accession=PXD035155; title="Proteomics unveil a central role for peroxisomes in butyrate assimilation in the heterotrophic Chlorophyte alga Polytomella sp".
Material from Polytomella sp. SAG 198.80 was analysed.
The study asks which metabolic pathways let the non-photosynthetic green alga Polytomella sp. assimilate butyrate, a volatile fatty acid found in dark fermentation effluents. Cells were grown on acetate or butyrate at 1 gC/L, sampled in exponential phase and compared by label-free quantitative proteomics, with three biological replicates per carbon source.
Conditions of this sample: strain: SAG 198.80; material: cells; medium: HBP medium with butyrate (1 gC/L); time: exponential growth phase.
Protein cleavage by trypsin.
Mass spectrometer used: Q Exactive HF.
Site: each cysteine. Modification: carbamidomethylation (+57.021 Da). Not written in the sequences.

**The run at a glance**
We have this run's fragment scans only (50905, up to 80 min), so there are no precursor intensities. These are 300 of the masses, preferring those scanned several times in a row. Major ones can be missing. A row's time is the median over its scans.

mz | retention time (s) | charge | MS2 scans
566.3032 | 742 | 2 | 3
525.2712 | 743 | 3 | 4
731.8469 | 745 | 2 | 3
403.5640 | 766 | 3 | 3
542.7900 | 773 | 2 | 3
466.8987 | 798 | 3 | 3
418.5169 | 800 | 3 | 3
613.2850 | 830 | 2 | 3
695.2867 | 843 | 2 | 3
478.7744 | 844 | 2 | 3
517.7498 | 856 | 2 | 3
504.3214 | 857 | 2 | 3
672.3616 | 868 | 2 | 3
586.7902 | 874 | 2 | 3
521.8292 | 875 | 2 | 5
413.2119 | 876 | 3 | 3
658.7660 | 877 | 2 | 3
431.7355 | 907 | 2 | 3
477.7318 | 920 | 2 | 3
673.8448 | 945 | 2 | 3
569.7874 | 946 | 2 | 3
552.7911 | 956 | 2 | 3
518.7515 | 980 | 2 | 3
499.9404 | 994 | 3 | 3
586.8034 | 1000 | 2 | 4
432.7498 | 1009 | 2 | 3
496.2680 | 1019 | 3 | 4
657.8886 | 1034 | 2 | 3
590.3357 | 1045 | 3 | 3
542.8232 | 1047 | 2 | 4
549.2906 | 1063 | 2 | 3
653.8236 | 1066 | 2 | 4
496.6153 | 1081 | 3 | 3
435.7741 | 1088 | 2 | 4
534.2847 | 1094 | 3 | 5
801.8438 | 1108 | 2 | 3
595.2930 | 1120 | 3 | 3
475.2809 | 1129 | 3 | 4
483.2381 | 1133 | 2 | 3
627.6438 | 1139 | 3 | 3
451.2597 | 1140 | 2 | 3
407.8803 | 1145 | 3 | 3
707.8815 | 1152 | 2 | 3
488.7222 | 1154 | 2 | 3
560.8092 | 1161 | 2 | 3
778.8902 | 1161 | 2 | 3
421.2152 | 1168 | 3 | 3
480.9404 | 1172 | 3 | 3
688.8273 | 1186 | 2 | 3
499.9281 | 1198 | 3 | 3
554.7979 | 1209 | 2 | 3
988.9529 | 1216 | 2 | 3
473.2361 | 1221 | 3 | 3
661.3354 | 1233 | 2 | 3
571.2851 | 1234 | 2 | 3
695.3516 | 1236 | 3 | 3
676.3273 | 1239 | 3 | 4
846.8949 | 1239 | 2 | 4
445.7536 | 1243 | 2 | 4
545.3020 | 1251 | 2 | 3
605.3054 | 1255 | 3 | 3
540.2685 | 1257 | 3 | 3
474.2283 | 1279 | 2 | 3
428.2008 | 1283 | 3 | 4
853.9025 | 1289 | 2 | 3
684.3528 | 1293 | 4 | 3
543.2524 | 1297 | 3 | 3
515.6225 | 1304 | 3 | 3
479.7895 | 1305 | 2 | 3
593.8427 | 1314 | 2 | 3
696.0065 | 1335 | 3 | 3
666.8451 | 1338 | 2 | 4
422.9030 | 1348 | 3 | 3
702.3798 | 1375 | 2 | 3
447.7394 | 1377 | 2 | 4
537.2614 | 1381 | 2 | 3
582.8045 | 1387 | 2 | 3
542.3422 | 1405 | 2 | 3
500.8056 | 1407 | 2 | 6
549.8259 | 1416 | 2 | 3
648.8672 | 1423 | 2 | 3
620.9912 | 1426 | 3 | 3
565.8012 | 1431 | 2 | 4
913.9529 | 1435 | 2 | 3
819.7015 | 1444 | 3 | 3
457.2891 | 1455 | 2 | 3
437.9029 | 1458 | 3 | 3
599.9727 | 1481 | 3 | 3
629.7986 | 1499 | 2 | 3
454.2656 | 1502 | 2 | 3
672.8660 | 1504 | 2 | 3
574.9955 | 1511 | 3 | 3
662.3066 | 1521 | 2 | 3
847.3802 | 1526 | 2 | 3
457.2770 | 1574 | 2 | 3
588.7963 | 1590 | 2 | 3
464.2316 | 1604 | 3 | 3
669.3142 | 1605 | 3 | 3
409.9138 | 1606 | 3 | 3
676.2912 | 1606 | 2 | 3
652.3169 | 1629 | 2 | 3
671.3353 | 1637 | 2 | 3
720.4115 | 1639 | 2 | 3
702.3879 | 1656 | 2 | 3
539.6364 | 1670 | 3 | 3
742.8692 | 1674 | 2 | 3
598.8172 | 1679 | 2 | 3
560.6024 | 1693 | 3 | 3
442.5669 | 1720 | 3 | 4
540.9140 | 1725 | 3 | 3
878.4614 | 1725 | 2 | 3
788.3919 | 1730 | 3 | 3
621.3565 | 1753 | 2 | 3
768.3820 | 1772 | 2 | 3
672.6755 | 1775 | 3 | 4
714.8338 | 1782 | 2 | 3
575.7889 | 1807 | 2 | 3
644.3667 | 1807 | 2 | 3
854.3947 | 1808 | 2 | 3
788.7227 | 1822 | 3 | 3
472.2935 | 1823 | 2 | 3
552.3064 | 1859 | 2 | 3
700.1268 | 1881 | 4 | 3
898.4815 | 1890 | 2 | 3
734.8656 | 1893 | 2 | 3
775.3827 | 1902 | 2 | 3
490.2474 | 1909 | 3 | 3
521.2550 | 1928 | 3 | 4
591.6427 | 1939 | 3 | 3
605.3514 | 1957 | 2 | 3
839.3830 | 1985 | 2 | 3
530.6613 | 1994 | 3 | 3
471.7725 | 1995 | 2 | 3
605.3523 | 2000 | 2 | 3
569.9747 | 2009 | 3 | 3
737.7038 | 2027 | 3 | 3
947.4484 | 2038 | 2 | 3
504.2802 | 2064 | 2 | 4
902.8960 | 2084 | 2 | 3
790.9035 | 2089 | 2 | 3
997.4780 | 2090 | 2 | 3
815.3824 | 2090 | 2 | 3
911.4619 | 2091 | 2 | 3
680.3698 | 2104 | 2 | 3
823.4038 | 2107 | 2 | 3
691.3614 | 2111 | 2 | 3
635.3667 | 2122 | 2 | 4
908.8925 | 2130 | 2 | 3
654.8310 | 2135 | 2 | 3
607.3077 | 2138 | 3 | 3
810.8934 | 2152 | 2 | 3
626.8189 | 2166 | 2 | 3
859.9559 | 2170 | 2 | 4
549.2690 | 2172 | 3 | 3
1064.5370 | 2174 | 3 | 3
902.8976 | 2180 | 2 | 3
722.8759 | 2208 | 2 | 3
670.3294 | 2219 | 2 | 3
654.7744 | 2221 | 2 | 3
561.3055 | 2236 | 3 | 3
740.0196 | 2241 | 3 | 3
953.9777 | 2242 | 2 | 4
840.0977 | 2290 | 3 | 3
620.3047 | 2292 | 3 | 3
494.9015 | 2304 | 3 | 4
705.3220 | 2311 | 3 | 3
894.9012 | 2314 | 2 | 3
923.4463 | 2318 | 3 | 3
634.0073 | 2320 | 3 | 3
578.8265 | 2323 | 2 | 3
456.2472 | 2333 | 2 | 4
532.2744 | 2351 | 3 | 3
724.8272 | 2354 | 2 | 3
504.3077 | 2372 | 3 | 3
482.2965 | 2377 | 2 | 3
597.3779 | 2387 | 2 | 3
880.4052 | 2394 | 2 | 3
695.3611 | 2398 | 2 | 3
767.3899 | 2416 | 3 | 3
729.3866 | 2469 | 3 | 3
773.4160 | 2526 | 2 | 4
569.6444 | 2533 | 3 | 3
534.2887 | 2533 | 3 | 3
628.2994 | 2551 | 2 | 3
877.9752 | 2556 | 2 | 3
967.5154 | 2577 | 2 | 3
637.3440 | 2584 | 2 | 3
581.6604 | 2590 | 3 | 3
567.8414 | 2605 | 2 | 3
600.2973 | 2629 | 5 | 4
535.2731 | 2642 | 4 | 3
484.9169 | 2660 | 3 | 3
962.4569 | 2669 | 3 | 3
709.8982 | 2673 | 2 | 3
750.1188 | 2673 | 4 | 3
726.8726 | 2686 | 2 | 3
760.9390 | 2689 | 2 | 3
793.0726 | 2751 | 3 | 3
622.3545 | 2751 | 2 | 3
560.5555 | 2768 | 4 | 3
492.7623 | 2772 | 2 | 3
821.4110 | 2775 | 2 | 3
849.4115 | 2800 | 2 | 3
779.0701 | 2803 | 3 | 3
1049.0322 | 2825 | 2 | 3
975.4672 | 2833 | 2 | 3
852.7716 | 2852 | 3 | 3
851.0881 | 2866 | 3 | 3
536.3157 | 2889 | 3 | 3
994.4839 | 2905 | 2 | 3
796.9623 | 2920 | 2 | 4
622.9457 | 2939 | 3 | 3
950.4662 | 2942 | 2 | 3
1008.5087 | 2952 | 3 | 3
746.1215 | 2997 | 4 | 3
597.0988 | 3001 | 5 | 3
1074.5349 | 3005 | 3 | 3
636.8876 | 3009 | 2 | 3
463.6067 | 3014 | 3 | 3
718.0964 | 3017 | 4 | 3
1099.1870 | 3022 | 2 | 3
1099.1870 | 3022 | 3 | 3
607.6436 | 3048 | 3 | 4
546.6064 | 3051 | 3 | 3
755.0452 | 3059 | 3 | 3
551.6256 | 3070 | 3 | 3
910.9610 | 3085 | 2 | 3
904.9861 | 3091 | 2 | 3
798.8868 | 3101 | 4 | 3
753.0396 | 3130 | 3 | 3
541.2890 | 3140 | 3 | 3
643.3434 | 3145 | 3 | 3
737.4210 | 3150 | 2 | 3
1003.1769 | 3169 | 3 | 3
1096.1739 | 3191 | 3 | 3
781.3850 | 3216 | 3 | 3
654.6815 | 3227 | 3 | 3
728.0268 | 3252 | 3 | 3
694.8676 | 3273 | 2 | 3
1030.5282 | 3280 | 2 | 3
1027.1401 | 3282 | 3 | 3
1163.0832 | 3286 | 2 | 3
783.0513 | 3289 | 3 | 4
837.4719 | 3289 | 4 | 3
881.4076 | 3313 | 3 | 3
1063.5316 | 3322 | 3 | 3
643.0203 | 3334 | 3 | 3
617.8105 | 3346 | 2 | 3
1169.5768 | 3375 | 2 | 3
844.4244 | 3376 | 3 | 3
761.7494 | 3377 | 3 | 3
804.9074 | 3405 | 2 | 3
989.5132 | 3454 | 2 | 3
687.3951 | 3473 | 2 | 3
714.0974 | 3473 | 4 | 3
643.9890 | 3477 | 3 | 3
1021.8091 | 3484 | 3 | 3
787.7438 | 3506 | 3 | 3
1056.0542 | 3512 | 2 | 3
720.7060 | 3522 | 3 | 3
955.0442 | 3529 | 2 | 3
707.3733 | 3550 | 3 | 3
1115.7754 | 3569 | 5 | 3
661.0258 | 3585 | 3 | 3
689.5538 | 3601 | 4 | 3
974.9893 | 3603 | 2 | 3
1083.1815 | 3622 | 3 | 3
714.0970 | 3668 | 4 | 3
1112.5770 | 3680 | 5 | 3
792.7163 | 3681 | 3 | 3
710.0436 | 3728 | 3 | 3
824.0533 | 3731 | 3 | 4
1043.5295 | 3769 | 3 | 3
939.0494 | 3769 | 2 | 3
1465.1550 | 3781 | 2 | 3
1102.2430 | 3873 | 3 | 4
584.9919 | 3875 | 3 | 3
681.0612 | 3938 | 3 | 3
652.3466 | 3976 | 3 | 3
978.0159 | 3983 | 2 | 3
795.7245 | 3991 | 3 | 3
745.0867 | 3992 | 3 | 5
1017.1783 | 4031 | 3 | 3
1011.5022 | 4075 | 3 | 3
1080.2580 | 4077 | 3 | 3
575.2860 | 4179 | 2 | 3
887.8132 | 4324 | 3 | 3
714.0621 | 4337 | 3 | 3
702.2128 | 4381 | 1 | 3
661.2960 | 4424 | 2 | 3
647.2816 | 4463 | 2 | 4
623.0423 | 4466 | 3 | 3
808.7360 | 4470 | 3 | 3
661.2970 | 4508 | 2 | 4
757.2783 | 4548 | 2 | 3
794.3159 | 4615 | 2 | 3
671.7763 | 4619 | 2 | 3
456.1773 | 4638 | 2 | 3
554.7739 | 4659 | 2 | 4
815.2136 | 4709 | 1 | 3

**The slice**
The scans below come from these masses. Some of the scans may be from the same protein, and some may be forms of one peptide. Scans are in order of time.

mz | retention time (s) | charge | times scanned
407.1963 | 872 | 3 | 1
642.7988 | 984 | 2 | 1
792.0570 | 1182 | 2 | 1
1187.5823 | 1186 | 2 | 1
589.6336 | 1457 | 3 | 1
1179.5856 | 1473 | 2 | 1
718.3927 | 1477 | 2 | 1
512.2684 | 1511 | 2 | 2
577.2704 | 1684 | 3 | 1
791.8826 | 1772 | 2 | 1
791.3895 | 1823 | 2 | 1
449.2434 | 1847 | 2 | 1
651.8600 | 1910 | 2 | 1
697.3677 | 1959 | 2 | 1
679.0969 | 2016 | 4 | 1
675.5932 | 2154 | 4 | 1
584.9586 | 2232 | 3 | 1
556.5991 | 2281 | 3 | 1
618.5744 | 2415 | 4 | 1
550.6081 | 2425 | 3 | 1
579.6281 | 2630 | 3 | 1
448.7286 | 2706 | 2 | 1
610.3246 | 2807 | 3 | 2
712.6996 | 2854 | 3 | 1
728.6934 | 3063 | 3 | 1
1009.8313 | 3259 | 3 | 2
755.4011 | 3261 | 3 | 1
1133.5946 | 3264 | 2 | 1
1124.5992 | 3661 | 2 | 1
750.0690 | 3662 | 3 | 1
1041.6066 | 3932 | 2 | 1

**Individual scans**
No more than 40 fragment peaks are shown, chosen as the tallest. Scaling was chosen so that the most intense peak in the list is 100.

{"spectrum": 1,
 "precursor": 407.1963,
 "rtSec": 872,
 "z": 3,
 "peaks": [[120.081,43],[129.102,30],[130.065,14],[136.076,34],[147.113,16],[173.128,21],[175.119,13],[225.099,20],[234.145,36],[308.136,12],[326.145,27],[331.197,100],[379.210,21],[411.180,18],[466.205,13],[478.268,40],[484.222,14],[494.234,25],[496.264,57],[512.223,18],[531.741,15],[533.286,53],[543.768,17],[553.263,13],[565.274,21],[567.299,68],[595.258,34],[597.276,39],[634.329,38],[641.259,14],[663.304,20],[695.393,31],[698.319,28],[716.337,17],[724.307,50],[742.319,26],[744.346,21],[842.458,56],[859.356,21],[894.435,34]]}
Possible sequences:
#1 TSHWTEFPSK | 0.99
Assigned peaks: 147.113 is y1+ | 234.145 is y2+ | 331.197 is y3+ | 478.268 is y4+ | 894.435 is y7+ | 326.145 is b3+ | 512.223 is b4+ | 742.319 is b6+ | 129.102 is y1-H2O+ | 308.136 is b3-H2O+ | 595.258 is b5-H2O+ | 724.307 is b6-H2O+ | 411.180 is int. SHW | 120.081 is Imm-F

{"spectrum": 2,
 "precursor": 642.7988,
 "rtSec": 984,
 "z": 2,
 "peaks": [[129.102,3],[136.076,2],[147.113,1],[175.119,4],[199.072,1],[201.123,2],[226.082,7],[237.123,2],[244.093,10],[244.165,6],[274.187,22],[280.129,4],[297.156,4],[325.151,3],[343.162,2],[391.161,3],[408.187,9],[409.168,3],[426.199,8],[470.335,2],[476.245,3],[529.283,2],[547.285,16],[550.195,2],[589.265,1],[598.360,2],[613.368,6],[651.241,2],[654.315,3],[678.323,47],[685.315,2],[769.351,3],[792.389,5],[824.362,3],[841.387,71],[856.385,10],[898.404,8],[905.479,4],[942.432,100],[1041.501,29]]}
Possible sequences:
#1 ENVTYMASDVR | 0.99
Assigned peaks: 175.119 is y1+ | 274.187 is y2+ | 476.245 is y4+ | 547.285 is y5+ | 678.323 is y6+ | 841.387 is y7+ | 942.432 is y8+ | 1041.501 is y9+ | 244.093 is b2+ | 343.162 is b3+ | 824.362 is y7-NH3+ | 226.082 is b2-H2O+ | 325.151 is b3-H2O+ | 426.199 is b4-H2O+ | 589.265 is b5-H2O+ | 201.123 is int. VT | 136.076 is Imm-Y

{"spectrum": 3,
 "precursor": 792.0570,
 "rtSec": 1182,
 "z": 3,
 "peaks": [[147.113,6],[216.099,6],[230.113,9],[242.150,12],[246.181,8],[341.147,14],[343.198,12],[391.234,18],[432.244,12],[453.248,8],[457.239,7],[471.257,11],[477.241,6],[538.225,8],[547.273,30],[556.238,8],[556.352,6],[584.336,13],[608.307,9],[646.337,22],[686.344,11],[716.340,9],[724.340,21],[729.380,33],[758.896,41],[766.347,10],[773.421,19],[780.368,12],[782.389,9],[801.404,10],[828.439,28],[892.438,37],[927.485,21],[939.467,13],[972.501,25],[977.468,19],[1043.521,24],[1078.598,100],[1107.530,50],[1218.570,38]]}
Possible sequences:
#1 LQTQLSQQPDQSQVM[Oxidation]VDADVK | 0.99
Assigned peaks: 147.113 is y1+ | 246.181 is y2+ | 432.244 is y4+ | 547.273 is y5+ | 646.337 is y6+ | 892.438 is y8+ | 1107.530 is y10+ | 724.340 is y13++ | 242.150 is b2+ | 343.198 is b3+ | 471.257 is b4+ | 584.336 is b5+ | 927.485 is b8+ | 729.380 is y7-CH4SO+ | 828.439 is y8-CH4SO+ | 1218.570 is y11-NH3+ | 453.248 is b4-H2O+ | 216.099 is int. SQ | 230.113 is int. QT | 341.147 is int. QPD | 457.239 is int. QLSQ | 556.238 is int. PDQSQ

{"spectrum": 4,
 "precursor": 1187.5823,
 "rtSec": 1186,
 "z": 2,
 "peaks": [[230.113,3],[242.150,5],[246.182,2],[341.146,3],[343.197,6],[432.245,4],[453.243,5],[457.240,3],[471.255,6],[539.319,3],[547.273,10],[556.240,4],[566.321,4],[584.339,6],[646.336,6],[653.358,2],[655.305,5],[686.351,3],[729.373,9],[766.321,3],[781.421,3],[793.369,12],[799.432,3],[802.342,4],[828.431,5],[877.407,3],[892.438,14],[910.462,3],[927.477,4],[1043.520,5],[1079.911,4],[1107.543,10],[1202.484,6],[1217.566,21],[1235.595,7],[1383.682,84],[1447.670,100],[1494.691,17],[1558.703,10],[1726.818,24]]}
Same neutral mass as scan 3, in a different charge state and at about the same time. The peaks in common include scan 3's b5+, b8+, y2+, y4+, y5+, y6+, y8+ and y10+.
Possible sequences:
#1 LQTQLSQQPDQSQVM[Oxidation]VDADVK | 0.99
Assigned peaks: 246.182 is y2+ | 432.245 is y4+ | 547.273 is y5+ | 646.336 is y6+ | 793.369 is y7+ | 892.438 is y8+ | 1107.543 is y10+ | 1235.595 is y11+ | 1447.670 is y13+ | 242.150 is b2+ | 343.197 is b3+ | 471.255 is b4+ | 584.339 is b5+ | 799.432 is b7+ | 927.477 is b8+ | 729.373 is y7-CH4SO+ | 1217.566 is y11-H2O+ | 1383.682 is y13-CH4SO+ | 1558.703 is y14-NH3+ | 1726.818 is y16-CH4SO+ | 453.243 is b4-H2O+ | 566.321 is b5-H2O+ | 653.358 is b6-H2O+ | 781.421 is b7-H2O+ | 910.462 is b8-NH3+ | 230.113 is int. QT | 341.146 is int. QPD | 457.240 is int. QLSQ | 655.305 is int. PDQSQV

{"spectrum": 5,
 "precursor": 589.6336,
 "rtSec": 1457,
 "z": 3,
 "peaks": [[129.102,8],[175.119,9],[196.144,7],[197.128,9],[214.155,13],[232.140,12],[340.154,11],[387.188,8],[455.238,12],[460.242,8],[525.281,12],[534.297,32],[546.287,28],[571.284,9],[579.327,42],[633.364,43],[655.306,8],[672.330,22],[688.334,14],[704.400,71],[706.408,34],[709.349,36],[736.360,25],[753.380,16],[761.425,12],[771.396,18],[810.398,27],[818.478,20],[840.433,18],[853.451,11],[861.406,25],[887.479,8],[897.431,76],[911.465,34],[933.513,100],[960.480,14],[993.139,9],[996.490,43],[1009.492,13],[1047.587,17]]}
Possible sequences:
#1 GKVDTNGVVSTYLEER | 0.90
Assigned peaks: 175.119 is y1+ | 546.287 is y4+ | 709.349 is y5+ | 810.398 is y6+ | 897.431 is y7+ | 996.490 is y8+ | 672.330 is b7+ | 771.396 is b8+ | 655.306 is b7-NH3+ | 753.380 is b8-H2O+

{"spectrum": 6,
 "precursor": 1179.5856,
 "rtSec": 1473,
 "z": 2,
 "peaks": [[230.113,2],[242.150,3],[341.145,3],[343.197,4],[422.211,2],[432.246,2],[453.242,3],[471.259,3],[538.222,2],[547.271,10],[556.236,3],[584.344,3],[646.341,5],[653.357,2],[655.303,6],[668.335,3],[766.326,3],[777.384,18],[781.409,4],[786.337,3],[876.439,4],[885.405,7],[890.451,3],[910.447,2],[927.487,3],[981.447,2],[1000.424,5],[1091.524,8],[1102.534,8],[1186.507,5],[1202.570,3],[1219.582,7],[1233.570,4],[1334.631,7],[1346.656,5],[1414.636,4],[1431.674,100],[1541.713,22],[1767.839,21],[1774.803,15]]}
Against scan 3, the neutral mass is about 15.99 Da lighter. The peaks in common include that scan's b2+, b3+, b4+, b5+, b8+, y4+, y5+ and y6+. Shifted by that mass: that scan's y8+ to 876.439, y10+ to 1091.524.
Possible sequences:
#1 LQTQLSQQPDQSQVMVDADVK | 0.99
Assigned peaks: 432.246 is y4+ | 547.271 is y5+ | 646.341 is y6+ | 777.384 is y7+ | 876.439 is y8+ | 1091.524 is y10+ | 1219.582 is y11+ | 1334.631 is y12+ | 1431.674 is y13+ | 1774.803 is y16+ | 242.150 is b2+ | 343.197 is b3+ | 471.259 is b4+ | 584.344 is b5+ | 927.487 is b8+ | 1202.570 is y11-NH3+ | 1414.636 is y13-NH3+ | 1541.713 is y14-H2O+ | 453.242 is b4-H2O+ | 653.357 is b6-H2O+ | 781.409 is b7-H2O+ | 910.447 is b8-NH3+ | 230.113 is int. QT | 341.145 is int. QPD | 556.236 is int. PDQSQ | 655.303 is int. PDQSQV

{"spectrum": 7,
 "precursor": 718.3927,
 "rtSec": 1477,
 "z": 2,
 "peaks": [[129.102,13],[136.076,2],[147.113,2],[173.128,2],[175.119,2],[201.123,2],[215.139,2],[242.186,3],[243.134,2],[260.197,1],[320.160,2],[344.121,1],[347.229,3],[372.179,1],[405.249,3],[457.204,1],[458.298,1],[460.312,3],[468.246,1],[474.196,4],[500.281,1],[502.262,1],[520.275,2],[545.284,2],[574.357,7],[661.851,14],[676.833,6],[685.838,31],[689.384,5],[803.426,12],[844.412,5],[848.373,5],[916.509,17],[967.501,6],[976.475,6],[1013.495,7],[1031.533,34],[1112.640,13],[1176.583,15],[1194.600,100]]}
Possible sequences:
#1 IKYDLNDNLSLK | 0.99
Assigned peaks: 147.113 is y1+ | 260.197 is y2+ | 347.229 is y3+ | 460.312 is y4+ | 574.357 is y5+ | 689.384 is y6+ | 803.426 is y7+ | 916.509 is y8+ | 1031.533 is y9+ | 1194.600 is y10+ | 661.851 is y11++ | 242.186 is b2+ | 405.249 is b3+ | 520.275 is b4+ | 976.475 is b8+ | 545.284 is b9++ | 1176.583 is b10+ | 129.102 is y1-H2O+ | 502.262 is b4-H2O+ | 844.412 is b7-H2O+ | 173.128 is int. LS-CO | 201.123 is int. LS | 344.121 is int. NDN | 457.204 is int. LNDN | 136.076 is Imm-Y

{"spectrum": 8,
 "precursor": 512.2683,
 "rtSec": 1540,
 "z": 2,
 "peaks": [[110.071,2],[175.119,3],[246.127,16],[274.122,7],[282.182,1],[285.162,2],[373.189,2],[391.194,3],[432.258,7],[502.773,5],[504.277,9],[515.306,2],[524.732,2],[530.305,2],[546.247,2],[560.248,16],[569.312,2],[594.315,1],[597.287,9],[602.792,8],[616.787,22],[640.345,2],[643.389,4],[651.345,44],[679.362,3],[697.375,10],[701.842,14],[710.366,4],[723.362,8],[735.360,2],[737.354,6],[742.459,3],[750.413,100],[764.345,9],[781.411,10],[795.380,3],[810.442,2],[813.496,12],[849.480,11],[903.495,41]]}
Possible sequences:
#1 CLVSFELR | 0.35
Assigned peaks: 175.119 is y1+ | 651.345 is y5+ | 750.413 is y6+ | 274.122 is b2+ | 373.189 is b3+ | 246.127 is a2+

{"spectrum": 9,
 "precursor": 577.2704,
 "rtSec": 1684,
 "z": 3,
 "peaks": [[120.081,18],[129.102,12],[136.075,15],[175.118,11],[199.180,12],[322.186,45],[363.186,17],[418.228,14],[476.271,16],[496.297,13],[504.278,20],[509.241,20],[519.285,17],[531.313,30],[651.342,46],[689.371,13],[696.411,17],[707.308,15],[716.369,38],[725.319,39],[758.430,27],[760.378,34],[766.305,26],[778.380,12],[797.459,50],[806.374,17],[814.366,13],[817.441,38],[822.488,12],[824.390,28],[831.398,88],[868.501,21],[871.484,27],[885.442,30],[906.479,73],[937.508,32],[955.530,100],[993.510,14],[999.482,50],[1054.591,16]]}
Possible sequences:
#1 APM[Oxidation]GTYEFGANVISEK | 0.90
Assigned peaks: 363.186 is y3+ | 476.271 is y4+ | 689.371 is y6+ | 817.441 is y8+ | 766.305 is b7+ | 129.102 is y1-H2O+ | 120.081 is Imm-F | 136.075 is Imm-Y

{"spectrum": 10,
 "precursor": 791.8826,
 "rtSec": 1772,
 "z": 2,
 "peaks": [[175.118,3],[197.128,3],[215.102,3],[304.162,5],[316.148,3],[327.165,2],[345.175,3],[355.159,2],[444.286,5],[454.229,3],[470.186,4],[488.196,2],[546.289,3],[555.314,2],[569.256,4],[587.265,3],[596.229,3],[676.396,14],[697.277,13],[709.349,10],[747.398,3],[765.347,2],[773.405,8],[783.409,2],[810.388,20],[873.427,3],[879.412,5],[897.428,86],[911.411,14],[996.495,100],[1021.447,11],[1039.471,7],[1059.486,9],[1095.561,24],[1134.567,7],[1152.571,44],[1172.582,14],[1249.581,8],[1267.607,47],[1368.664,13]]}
Compared with scan 5, the neutral mass is about 184.13 Da lighter. Recurring here: that scan's y1+, y4+, y5+, y6+, y7+ and y8+. Moved by the same mass: scan 5's b7+ to 488.196 (b5+ here), b8+ to 587.265 (b6+ here).
Possible sequences:
#1 VDTN[Deamidated]GVVSTYLEER | 0.99
Assigned peaks: 175.118 is y1+ | 304.162 is y2+ | 546.289 is y4+ | 709.349 is y5+ | 810.388 is y6+ | 897.428 is y7+ | 996.495 is y8+ | 1095.561 is y9+ | 1152.571 is y10+ | 1267.607 is y11+ | 1368.664 is y12+ | 215.102 is b2+ | 316.148 is b3+ | 488.196 is b5+ | 587.265 is b6+ | 879.412 is y7-H2O+ | 1134.567 is y10-H2O+ | 470.186 is b5-H2O+ | 569.256 is b6-H2O+

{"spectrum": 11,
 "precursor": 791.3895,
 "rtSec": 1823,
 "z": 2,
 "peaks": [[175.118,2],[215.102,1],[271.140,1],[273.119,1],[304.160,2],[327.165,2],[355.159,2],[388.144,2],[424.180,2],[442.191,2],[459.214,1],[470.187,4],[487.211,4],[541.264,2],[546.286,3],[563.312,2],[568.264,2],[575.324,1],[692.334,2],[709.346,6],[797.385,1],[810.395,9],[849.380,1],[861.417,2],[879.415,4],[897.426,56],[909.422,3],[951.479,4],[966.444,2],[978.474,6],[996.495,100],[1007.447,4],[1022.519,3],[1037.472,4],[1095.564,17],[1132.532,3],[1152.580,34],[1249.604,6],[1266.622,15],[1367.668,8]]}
Relative to scan 10, this peptide measures about 0.99 Da lighter. Recurring here: that scan's y2+, y4+, y5+, y6+, y7+, y8+, y9+ and y10+. Moved by the same mass: scan 10's b5+ to 487.211, y11+ to 1266.622, y12+ to 1367.668.
Possible sequences:
#1 VDTNGVVSTYLEER | 0.99
Assigned peaks: 175.118 is y1+ | 304.160 is y2+ | 546.286 is y4+ | 709.346 is y5+ | 810.395 is y6+ | 897.426 is y7+ | 996.495 is y8+ | 1095.564 is y9+ | 1152.580 is y10+ | 1266.622 is y11+ | 1367.668 is y12+ | 215.102 is b2+ | 487.211 is b5+ | 879.415 is y7-H2O+ | 978.474 is y8-H2O+ | 1249.604 is y11-NH3+ | 470.187 is b5-NH3+ | 568.264 is b6-H2O+ | 459.214 is a5+ | 271.140 is int. NGV | 273.119 is int. TNG | 388.144 is int. DTNG

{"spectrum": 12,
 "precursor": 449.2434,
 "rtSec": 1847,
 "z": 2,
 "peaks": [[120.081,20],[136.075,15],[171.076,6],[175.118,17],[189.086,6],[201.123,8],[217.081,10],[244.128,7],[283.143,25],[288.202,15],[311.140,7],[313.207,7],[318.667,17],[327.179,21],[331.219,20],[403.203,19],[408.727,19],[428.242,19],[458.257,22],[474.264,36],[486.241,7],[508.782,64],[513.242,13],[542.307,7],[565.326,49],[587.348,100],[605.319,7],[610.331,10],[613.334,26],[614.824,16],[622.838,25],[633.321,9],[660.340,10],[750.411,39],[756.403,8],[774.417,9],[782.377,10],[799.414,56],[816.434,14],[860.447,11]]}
Possible sequences:
#1 FYLGELR | 0.99
Assigned peaks: 175.118 is y1+ | 288.202 is y2+ | 474.264 is y4+ | 587.348 is y5+ | 750.411 is y6+ | 311.140 is b2+ | 283.143 is a2+ | 120.081 is Imm-F | 136.075 is Imm-Y

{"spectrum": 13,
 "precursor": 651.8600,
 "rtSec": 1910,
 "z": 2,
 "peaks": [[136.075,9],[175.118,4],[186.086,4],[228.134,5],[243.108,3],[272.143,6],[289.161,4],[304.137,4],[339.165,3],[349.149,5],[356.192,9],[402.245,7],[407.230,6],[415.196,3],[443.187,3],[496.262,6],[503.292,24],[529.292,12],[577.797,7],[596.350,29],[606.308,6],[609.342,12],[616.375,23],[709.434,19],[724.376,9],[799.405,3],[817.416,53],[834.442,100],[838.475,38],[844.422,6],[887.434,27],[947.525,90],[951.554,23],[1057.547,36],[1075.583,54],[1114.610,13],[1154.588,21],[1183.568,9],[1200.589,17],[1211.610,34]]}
Possible sequences:
#1 ANYLELPQPVR at M+3 | 0.99
Assigned peaks: 175.118 is y1+ | 596.350 is y5+ | 709.434 is y6+ | 838.475 is y7+ | 951.554 is y8+ | 186.086 is b2+ | 349.149 is b3+ | 136.075 is Imm-Y

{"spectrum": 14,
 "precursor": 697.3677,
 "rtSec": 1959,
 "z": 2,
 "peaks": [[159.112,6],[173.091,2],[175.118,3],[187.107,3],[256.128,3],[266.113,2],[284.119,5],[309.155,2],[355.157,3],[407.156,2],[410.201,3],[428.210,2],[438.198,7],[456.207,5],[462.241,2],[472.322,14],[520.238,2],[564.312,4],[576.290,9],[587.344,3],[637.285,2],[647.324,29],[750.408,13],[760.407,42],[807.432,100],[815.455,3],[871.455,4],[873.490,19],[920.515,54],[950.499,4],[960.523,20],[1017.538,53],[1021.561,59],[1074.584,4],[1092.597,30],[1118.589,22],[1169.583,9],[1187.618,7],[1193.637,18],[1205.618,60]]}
Possible sequences:
#1 EATATIGYDAILR | 0.99
Assigned peaks: 175.118 is y1+ | 472.322 is y4+ | 587.344 is y5+ | 750.408 is y6+ | 807.432 is y7+ | 920.515 is y8+ | 1021.561 is y9+ | 1092.597 is y10+ | 1193.637 is y11+ | 1074.584 is y10-H2O+ | 284.119 is b3-H2O+ | 355.157 is b4-H2O+ | 456.207 is b5-H2O+ | 173.091 is a2+ | 407.156 is int. GYDA

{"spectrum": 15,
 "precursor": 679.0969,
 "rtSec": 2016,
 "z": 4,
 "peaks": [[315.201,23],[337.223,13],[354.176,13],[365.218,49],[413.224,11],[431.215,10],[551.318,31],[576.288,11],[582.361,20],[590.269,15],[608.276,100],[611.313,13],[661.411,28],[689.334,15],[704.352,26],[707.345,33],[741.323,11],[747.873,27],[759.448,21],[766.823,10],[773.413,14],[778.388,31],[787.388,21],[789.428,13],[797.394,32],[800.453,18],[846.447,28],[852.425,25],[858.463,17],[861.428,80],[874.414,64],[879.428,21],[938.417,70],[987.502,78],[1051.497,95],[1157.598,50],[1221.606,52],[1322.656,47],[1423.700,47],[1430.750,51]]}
Possible sequences: unassigned

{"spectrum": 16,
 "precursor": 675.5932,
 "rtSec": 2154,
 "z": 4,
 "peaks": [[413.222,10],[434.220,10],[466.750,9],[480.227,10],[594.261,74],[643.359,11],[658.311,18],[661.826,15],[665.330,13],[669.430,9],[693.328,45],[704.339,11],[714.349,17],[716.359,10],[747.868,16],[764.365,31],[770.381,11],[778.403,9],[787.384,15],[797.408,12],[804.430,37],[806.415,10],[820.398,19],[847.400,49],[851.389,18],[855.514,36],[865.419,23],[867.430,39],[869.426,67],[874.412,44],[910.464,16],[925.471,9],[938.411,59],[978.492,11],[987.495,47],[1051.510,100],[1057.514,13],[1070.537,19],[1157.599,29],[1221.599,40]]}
Possible sequences:
#1 HVDAGNVATLQVATTGILSM[Oxidation]QYTHR | 0.99
Assigned peaks: 413.222 is y3+ | 704.339 is y5+ | 851.389 is y6+ | 938.411 is y7+ | 1051.510 is y8+ | 1221.599 is y10+ | 661.826 is y11++ | 747.868 is y13++ | 797.408 is y14++ | 480.227 is b5+ | 594.261 is b6+ | 693.328 is b7+ | 764.365 is b8+ | 865.419 is b9+ | 978.492 is b10+ | 787.384 is y6-CH4SO+ | 874.412 is y7-CH4SO+ | 987.495 is y8-CH4SO+ | 1157.599 is y10-CH4SO+ | 847.400 is b9-H2O+ | 665.330 is a7+

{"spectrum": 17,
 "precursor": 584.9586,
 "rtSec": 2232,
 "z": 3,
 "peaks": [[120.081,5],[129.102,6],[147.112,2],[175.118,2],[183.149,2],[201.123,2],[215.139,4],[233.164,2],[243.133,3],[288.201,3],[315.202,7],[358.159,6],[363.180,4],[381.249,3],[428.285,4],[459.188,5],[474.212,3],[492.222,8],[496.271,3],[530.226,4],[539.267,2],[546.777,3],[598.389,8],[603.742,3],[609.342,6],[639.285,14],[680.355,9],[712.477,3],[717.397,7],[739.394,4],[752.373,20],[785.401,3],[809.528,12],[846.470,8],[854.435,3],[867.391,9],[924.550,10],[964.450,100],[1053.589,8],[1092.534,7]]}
Possible sequences:
#1 ESIM[Oxidation]ALKPDLFEGMR | 0.99
Assigned peaks: 175.118 is y1+ | 363.180 is y3+ | 492.222 is y4+ | 639.285 is y5+ | 752.373 is y6+ | 867.391 is y7+ | 964.450 is y8+ | 546.777 is y9++ | 474.212 is y4-H2O+ | 459.188 is b4-H2O+ | 530.226 is b5-H2O+ | 201.123 is int. SI | 120.081 is Imm-F

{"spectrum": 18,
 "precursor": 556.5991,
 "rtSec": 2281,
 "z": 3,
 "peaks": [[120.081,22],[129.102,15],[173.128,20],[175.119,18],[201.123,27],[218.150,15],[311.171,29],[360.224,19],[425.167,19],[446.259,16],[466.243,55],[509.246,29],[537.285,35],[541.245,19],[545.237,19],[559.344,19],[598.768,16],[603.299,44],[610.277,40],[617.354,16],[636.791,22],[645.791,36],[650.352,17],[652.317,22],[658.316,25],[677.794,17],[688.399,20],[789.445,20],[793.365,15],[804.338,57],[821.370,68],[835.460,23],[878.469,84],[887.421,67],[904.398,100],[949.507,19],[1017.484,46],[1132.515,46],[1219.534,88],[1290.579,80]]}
Possible sequences:
#1 ISLASDLM[Oxidation]W[Dioxidation]HFGSR | 0.90
Assigned peaks: 175.119 is y1+ | 466.243 is y4+ | 603.299 is y5+ | 821.370 is y6+ | 541.245 is y8++ | 598.768 is y9++ | 677.794 is y11++ | 201.123 is b2+ | 804.338 is y6-NH3+ | 1017.484 is y8-CH4SO+ | 509.246 is y8-CH4SO++ | 1132.515 is y9-CH4SO+ | 1290.579 is y11-CH4SO+ | 173.128 is a2+ | 120.081 is Imm-F

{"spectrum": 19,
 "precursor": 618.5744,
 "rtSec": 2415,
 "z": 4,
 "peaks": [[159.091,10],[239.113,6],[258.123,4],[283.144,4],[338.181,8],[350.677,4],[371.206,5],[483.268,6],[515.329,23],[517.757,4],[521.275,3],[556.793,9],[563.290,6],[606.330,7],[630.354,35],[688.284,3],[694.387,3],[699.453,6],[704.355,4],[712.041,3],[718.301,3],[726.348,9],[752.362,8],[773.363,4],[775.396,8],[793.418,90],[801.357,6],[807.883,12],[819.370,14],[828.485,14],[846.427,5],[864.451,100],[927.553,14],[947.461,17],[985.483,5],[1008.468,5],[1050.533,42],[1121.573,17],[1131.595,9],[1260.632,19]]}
Possible sequences:
#1 THVPQHILDAVEAIKDDEEAIK | 0.99
Assigned peaks: 704.355 is y6+ | 819.370 is y7+ | 947.461 is y8+ | 1131.595 is y10+ | 1260.632 is y11+ | 712.041 is y19+++ | 239.113 is b2+ | 338.181 is b3+ | 563.290 is b5+ | 350.677 is b6++ | 521.275 is b9++ | 556.793 is b10++ | 606.330 is b11++ | 801.357 is y7-H2O+

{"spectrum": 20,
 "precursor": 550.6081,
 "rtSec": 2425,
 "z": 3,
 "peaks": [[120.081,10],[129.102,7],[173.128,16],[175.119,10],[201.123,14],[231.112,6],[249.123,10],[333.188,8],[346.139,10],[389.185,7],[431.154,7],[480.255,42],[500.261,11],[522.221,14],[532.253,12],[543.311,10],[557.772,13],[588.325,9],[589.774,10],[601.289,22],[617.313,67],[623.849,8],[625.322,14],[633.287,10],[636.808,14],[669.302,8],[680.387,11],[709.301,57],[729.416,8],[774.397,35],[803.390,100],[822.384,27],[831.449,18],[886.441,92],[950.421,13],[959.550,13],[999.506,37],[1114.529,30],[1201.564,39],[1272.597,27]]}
Compared with scan 18, the neutral mass is about 17.97 Da lighter. Shared peaks include scan 18's b2+. Shifted by that mass, divided by the ion's charge: that scan's y6+ to 803.390, y8++ to 532.253, y9++ to 589.774.
Possible sequences:
#1 ISLASDLM[Oxidation]WHFGSR[Methyl] | 0.55
Assigned peaks: 333.188 is y3+ | 480.255 is y4+ | 617.313 is y5+ | 803.390 is y6+ | 950.421 is y7+ | 532.253 is y8++ | 589.774 is y9++ | 633.287 is y10++ | 201.123 is b2+ | 999.506 is y8-CH4SO+ | 500.261 is y8-CH4SO++ | 557.772 is y9-CH4SO++ | 1201.564 is y10-CH4SO+ | 601.289 is y10-CH4SO++ | 173.128 is a2+ | 120.081 is Imm-F

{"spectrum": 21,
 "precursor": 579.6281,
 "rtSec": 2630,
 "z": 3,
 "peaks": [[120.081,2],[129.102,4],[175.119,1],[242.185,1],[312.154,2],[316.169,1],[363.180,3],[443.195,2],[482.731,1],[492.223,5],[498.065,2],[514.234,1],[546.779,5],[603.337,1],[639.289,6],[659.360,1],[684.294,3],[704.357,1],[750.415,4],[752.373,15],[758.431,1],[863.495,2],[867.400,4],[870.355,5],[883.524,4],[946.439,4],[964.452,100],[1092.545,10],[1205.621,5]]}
Against scan 17, this peptide measures about 15.99 Da lighter. The peaks in common include scan 17's y1+, y3+, y4+, y5+, y6+, y7+, y8+ and y9++.
Possible sequences:
#1 ESIMALKPDLFEGMR | 0.99
Assigned peaks: 175.119 is y1+ | 363.180 is y3+ | 492.223 is y4+ | 639.289 is y5+ | 752.373 is y6+ | 867.400 is y7+ | 964.452 is y8+ | 482.731 is y8++ | 1092.545 is y9+ | 546.779 is y9++ | 1205.621 is y10+ | 704.357 is y12++ | 946.439 is y8-H2O+ | 312.154 is b3-H2O+ | 443.195 is b4-H2O+ | 514.234 is b5-H2O+ | 242.185 is int. LK | 316.169 is int. IMA | 120.081 is Imm-F

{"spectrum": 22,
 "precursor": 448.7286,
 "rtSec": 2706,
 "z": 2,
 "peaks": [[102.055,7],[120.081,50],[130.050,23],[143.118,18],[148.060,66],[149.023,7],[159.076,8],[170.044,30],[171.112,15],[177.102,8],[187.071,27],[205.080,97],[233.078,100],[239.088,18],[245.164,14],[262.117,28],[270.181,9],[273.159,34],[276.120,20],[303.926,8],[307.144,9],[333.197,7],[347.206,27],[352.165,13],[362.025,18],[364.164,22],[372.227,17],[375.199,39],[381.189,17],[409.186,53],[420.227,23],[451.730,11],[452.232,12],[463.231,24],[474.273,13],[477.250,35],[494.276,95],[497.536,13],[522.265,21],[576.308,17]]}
Possible sequences:
#1 FGFGIVAGE | 0.99
Assigned peaks: 148.060 is y1+ | 205.080 is y2+ | 276.120 is y3+ | 352.165 is b3+ | 409.186 is b4+ | 522.265 is b5+ | 130.050 is y1-H2O+ | 187.071 is y2-H2O+ | 177.102 is a2+ | 381.189 is a4+ | 494.276 is a5+ | 262.117 is int. GFG | 270.181 is int. GIV | 375.199 is int. GFGI | 102.055 is Imm-E | 120.081 is Imm-F

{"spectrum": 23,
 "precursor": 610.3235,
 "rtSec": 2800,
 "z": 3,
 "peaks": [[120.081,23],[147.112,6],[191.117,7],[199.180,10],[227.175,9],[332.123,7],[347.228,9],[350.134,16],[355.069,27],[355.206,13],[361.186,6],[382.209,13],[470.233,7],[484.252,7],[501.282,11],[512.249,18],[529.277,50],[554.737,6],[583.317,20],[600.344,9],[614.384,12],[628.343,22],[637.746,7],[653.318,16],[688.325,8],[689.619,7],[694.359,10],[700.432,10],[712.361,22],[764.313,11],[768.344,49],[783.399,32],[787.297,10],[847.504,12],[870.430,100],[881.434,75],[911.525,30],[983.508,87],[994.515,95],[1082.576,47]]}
Possible sequences:
#1 FAPGINFVLSAELDHAK | 0.99
Assigned peaks: 147.112 is y1+ | 355.206 is y3+ | 470.233 is y4+ | 583.317 is y5+ | 712.361 is y6+ | 783.399 is y7+ | 870.430 is y8+ | 983.508 is y9+ | 1082.576 is y10+ | 694.359 is y6-H2O+ | 191.117 is a2+ | 361.186 is int. NFV | 382.209 is int. PGIN | 529.277 is int. PGINF | 628.343 is int. PGINFV | 120.081 is Imm-F
Likely also present: ILILDEFTTR (2+), giving 227.175 is b2+ | 653.318 is y5+ | 768.344 is y6+ | 881.434 is y7+ | 994.515 is y8+

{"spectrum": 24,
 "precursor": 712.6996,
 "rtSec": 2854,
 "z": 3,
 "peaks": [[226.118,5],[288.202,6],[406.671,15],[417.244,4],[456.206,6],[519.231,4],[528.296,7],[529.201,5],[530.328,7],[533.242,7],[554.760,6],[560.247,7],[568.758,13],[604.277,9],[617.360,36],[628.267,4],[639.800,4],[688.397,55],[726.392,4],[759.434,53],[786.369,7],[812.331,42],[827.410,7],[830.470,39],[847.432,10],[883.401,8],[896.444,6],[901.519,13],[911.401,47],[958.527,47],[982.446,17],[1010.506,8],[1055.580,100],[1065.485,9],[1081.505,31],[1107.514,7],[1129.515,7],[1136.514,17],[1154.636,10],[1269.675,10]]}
Possible sequences:
#1 GLPWFEHDVPGAAAASIELR | 0.99
Assigned peaks: 288.202 is y2+ | 417.244 is y3+ | 530.328 is y4+ | 617.360 is y5+ | 688.397 is y6+ | 759.434 is y7+ | 830.470 is y8+ | 958.527 is y10+ | 1055.580 is y11+ | 528.296 is y11++ | 1269.675 is y13+ | 982.446 is b8+ | 1081.505 is b9+ | 226.118 is int. PGA | 529.201 is int. FEHD | 560.247 is int. PWFE | 812.331 is int. PWFEHD

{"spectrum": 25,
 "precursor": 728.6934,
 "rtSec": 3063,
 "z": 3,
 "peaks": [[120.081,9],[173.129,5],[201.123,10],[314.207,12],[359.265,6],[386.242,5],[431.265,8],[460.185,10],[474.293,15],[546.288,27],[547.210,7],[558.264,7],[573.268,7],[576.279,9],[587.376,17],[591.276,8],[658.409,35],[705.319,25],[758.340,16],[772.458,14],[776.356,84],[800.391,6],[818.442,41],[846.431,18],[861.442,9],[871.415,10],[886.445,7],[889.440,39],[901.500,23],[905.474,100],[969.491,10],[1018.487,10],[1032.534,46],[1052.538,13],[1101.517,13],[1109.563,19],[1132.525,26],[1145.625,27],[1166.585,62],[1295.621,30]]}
Possible sequences:
#1 GQDKFEAIEGGFSCALDLVK | 0.99
Assigned peaks: 359.265 is y3+ | 474.293 is y4+ | 587.376 is y5+ | 658.409 is y6+ | 818.442 is y7+ | 905.474 is y8+ | 1052.538 is y9+ | 1109.563 is y10+ | 1166.585 is y11+ | 1295.621 is y12+ | 576.279 is b5+ | 705.319 is b6+ | 776.356 is b7+ | 889.440 is b8+ | 1018.487 is b9+ | 1132.525 is b11+ | 558.264 is b5-H2O+ | 758.340 is b7-H2O+ | 861.442 is a8+ | 460.185 is int. CALD | 120.081 is Imm-F

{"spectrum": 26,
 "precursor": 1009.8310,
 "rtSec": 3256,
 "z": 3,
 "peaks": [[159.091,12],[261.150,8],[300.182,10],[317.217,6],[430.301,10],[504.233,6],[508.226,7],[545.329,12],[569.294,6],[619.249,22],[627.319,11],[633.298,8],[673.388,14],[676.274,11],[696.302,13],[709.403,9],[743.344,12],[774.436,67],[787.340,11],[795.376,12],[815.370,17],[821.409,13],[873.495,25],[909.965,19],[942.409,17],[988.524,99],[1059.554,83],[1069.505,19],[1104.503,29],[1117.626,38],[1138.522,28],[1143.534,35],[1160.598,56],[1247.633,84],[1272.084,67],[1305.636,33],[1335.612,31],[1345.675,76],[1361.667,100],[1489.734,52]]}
Possible sequences:
#1 LVSYGPVFCDITWGAGGSTADVTQDIAVK | 0.90
Assigned peaks: 317.217 is y3+ | 430.301 is y4+ | 545.329 is y5+ | 673.388 is y6+ | 774.436 is y7+ | 873.495 is y8+ | 988.524 is y9+ | 1059.554 is y10+ | 1160.598 is y11+ | 1247.633 is y12+ | 1361.667 is y14+ | 1489.734 is y16+ | 1138.522 is b10+ | 619.249 is int. PVFCD | 159.091 is Imm-W

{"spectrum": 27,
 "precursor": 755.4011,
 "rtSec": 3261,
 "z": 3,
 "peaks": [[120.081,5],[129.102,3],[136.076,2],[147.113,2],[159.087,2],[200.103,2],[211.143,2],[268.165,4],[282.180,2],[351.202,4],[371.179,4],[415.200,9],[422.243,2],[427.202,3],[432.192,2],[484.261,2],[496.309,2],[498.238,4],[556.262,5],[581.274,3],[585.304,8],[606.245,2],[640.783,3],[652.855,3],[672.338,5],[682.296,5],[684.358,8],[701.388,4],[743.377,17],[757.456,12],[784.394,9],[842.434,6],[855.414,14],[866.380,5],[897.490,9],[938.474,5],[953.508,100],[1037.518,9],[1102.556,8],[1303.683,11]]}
Possible sequences:
#1 AAGITCPILPGIM[Oxidation]PIASYAGFK | 0.90
Assigned peaks: 147.113 is y1+ | 351.202 is y3+ | 422.243 is y4+ | 585.304 is y5+ | 672.338 is y6+ | 743.377 is y7+ | 953.508 is y9+ | 684.358 is y13++ | 200.103 is b3+ | 784.394 is b8+ | 897.490 is b9+ | 129.102 is y1-H2O+ | 556.262 is b6-H2O+ | 211.143 is int. PI | 268.165 is int. LPG | 282.180 is int. PIA | 415.200 is int. PGIM[Oxidation] | 432.192 is int. GITC | 484.261 is int. CPIL | 120.081 is Imm-F | 136.076 is Imm-Y

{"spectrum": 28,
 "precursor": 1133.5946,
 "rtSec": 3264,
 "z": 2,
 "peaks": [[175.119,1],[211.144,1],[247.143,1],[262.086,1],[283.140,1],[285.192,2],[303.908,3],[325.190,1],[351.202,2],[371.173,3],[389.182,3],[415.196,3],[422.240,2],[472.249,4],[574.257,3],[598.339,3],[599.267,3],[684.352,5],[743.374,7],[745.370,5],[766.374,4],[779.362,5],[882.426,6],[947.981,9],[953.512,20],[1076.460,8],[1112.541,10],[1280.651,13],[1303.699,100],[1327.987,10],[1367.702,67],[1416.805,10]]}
Possible sequences:
#1 AAGITCPILPGIM[Oxidation]PIASYAGFK at M+2 | 0.80
#2 AAGITCPILP[Oxidation]GIMPIASYAGFK at M+2 | 0.10
Same sequence; the site is what is uncertain.
Assigned peaks for the leading candidate: 351.202 is y3+ | 422.240 is y4+ | 743.374 is y7+ | 953.512 is y9+ | 1367.702 is y13+ | 684.352 is y13++ | 574.257 is b6+ | 1303.699 is y13-CH4SO+ | 371.173 is int. CPI

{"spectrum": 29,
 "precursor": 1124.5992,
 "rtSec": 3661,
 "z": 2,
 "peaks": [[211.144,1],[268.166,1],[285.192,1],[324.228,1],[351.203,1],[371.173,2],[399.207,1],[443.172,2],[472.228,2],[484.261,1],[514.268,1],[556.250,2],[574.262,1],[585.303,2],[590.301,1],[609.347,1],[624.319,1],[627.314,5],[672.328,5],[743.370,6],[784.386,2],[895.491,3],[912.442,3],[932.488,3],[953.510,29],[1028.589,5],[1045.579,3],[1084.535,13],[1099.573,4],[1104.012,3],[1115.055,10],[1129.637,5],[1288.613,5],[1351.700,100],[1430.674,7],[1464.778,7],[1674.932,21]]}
Relative to scan 27, this peptide measures about 16.00 Da lighter. Shared peaks include that scan's y3+, y5+, y6+, y7+ and y9+.
Possible sequences:
#1 AAGITCPILPGIMPIASYAGFK | 0.90
Assigned peaks: 351.203 is y3+ | 585.303 is y5+ | 672.328 is y6+ | 743.370 is y7+ | 953.510 is y9+ | 1084.535 is y10+ | 1351.700 is y13+ | 1464.778 is y14+ | 1674.932 is y16+ | 574.262 is b6+ | 556.250 is b6-H2O+ | 211.144 is int. PI | 268.166 is int. LPG | 324.228 is int. PIL | 371.173 is int. CPI | 399.207 is int. PGIM

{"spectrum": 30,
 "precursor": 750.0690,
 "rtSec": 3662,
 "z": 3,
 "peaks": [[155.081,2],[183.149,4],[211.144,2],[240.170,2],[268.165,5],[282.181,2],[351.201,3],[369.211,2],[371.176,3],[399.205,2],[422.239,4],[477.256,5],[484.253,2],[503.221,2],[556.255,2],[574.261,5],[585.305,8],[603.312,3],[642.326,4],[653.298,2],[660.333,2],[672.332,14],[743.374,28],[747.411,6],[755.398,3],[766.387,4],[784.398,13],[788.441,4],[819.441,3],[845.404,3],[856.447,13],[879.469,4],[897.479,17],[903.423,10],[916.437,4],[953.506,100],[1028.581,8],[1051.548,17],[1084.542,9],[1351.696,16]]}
Same neutral mass as scan 29, at another charge and at about the same time. Shared peaks include that scan's b6+, y3+, y5+, y6+, y7+, y9+, y10+ and y13+.
Possible sequences:
#1 AAGITCPILPGIMPIASYAGFK | 0.99
Assigned peaks: 351.201 is y3+ | 422.239 is y4+ | 585.305 is y5+ | 672.332 is y6+ | 743.374 is y7+ | 856.447 is y8+ | 953.506 is y9+ | 477.256 is y9++ | 1084.542 is y10+ | 1351.696 is y13+ | 574.261 is b6+ | 784.398 is b8+ | 897.479 is b9+ | 1051.548 is b11+ | 556.255 is b6-H2O+ | 653.298 is b7-H2O+ | 766.387 is b8-H2O+ | 879.469 is b9-H2O+ | 155.081 is int. PG | 183.149 is int. PI-CO | 211.144 is int. PI | 268.165 is int. LPG | 282.181 is int. PIA | 369.211 is int. PIAS | 399.205 is int. PGIM | 484.253 is int. CPIL | 603.312 is int. PIASYA

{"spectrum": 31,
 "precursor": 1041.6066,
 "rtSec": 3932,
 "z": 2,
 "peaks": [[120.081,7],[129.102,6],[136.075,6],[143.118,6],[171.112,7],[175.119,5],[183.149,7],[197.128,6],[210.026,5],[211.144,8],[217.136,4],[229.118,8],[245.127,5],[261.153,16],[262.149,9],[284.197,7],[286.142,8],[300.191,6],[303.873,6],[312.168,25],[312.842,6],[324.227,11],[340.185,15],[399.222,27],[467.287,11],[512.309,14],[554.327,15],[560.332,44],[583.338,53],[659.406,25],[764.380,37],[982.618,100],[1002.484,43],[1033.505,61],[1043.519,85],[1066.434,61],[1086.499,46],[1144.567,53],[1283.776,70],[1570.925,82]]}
Possible sequences:
#1 GLLDLEGTSLTPILVSLVNK | 0.90
Assigned peaks: 261.153 is y2+ | 560.332 is y5+ | 659.406 is y6+ | 982.618 is y9+ | 1283.776 is y12+ | 1570.925 is y15+ | 171.112 is b2+ | 284.197 is b3+ | 399.222 is b4+ | 512.309 is b5+ | 129.102 is y1-H2O+ | 143.118 is a2+ | 300.191 is int. LVS | 324.227 is int. PIL

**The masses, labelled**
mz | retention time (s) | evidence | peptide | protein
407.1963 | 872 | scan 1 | TSHWTEFPSK | MTHFR SAM-binding regulatory domain-containing protein (A0A7S0YJX9)
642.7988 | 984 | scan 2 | ENVTYMASDVR | MTHFR SAM-binding regulatory domain-containing protein (A0A7S0YJX9)
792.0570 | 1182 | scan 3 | LQTQLSQQPDQSQVM[Oxidation]VDADVK | Mitochondrial import receptor subunit TOM40 (A0A7S0V429)
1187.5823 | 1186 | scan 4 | LQTQLSQQPDQSQVM[Oxidation]VDADVK | Mitochondrial import receptor subunit TOM40 (A0A7S0V429)
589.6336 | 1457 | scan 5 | GKVDTNGVVSTYLEER | Mitochondrial import receptor subunit TOM40 (A0A7S0V429)
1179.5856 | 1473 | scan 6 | LQTQLSQQPDQSQVMVDADVK | Mitochondrial import receptor subunit TOM40 (A0A7S0V429)
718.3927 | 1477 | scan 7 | IKYDLNDNLSLK | Mitochondrial import receptor subunit TOM40 (A0A7S0V429)
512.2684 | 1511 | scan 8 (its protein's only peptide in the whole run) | CLVSFELR (only a guess) | Calmodulin-lysine N-methyltransferase (A0A7S0UM45), if the peptide is right (rests on one peptide)
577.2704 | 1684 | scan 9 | APM[Oxidation]GTYEFGANVISEK | Mitochondrial import receptor subunit TOM40 (A0A7S0V429)
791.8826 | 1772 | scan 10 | VDTN[Deamidated]GVVSTYLEER | Mitochondrial import receptor subunit TOM40 (A0A7S0V429)
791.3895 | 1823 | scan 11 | VDTNGVVSTYLEER | Mitochondrial import receptor subunit TOM40 (A0A7S0V429)
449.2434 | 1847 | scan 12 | FYLGELR | MTHFR SAM-binding regulatory domain-containing protein (A0A7S0YJX9)
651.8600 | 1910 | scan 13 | ANYLELPQPVR at M+3 | Mitochondrial import receptor subunit TOM40 (A0A7S0V429)
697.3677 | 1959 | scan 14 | EATATIGYDAILR | Mitochondrial import receptor subunit TOM40 (A0A7S0V429)
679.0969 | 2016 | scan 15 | unlabelled | -
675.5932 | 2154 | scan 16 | HVDAGNVATLQVATTGILSM[Oxidation]QYTHR | Mitochondrial import receptor subunit TOM40 (A0A7S0V429)
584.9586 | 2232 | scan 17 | ESIM[Oxidation]ALKPDLFEGMR | Mitochondrial import receptor subunit TOM40 (A0A7S0V429)
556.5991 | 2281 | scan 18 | ISLASDLM[Oxidation]W[Dioxidation]HFGSR | Mitochondrial import receptor subunit TOM40 (A0A7S0V429)
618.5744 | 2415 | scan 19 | THVPQHILDAVEAIKDDEEAIK | MTHFR SAM-binding regulatory domain-containing protein (A0A7S0YJX9)
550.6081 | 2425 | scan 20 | ISLASDLM[Oxidation]WHFGSR[Methyl] (uncertain) | Mitochondrial import receptor subunit TOM40 (A0A7S0V429), if the peptide is right
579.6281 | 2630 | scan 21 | ESIMALKPDLFEGMR | Mitochondrial import receptor subunit TOM40 (A0A7S0V429)
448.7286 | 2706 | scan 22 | FGFGIVAGE | Mitochondrial import receptor subunit TOM40 (A0A7S0V429)
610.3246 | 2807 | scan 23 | FAPGINFVLSAELDHAK | Mitochondrial import receptor subunit TOM40 (A0A7S0V429)
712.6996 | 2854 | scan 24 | GLPWFEHDVPGAAAASIELR | MTHFR SAM-binding regulatory domain-containing protein (A0A7S0YJX9)
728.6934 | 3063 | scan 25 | GQDKFEAIEGGFSCALDLVK | MTHFR SAM-binding regulatory domain-containing protein (A0A7S0YJX9)
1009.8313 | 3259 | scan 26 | LVSYGPVFCDITWGAGGSTADVTQDIAVK | MTHFR SAM-binding regulatory domain-containing protein (A0A7S0YJX9)
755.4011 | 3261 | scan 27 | AAGITCPILPGIM[Oxidation]PIASYAGFK | MTHFR SAM-binding regulatory domain-containing protein (A0A7S0YJX9)
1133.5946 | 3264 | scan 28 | AAGITCPILPGIM[Oxidation]PIASYAGFK at M+2 (site uncertain) | MTHFR SAM-binding regulatory domain-containing protein (A0A7S0YJX9)
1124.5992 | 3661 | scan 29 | AAGITCPILPGIMPIASYAGFK | MTHFR SAM-binding regulatory domain-containing protein (A0A7S0YJX9)
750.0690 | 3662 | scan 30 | AAGITCPILPGIMPIASYAGFK | MTHFR SAM-binding regulatory domain-containing protein (A0A7S0YJX9)
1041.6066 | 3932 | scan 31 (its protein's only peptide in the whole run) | GLLDLEGTSLTPILVSLVNK | diphosphoinositol-pentakisphosphate 1-kinase (A0A7S0YGF6) (rests on one peptide)

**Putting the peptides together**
- Scans 1, 2, 12, 19, 24, 25, 26, 27, 28, 29 and 30: 8 peptides of MTHFR SAM-binding regulatory domain-containing protein (PPAR00522_LOCUS14581, A0A7S0YJX9, Polytomella parva). These scans cover residues 41-69, 117-136, 210-231, 239-260, 345-354, 436-462 and 527-537 of its 629 residues.
- Scans 3, 4, 5, 6, 7, 9, 10, 11, 13, 14, 16, 17, 18, 21, 22 and 23: 12 peptides of Mitochondrial import receptor subunit TOM40 (PPAR00522_LOCUS12529, A0A7S0V429, Polytomella parva). These scans cover residues 33-43, 50-64, 98-113, 130-162, 213-237, 242-268, 274-306 and 311-319 of its 319 residues. Scan 20 may belong here too.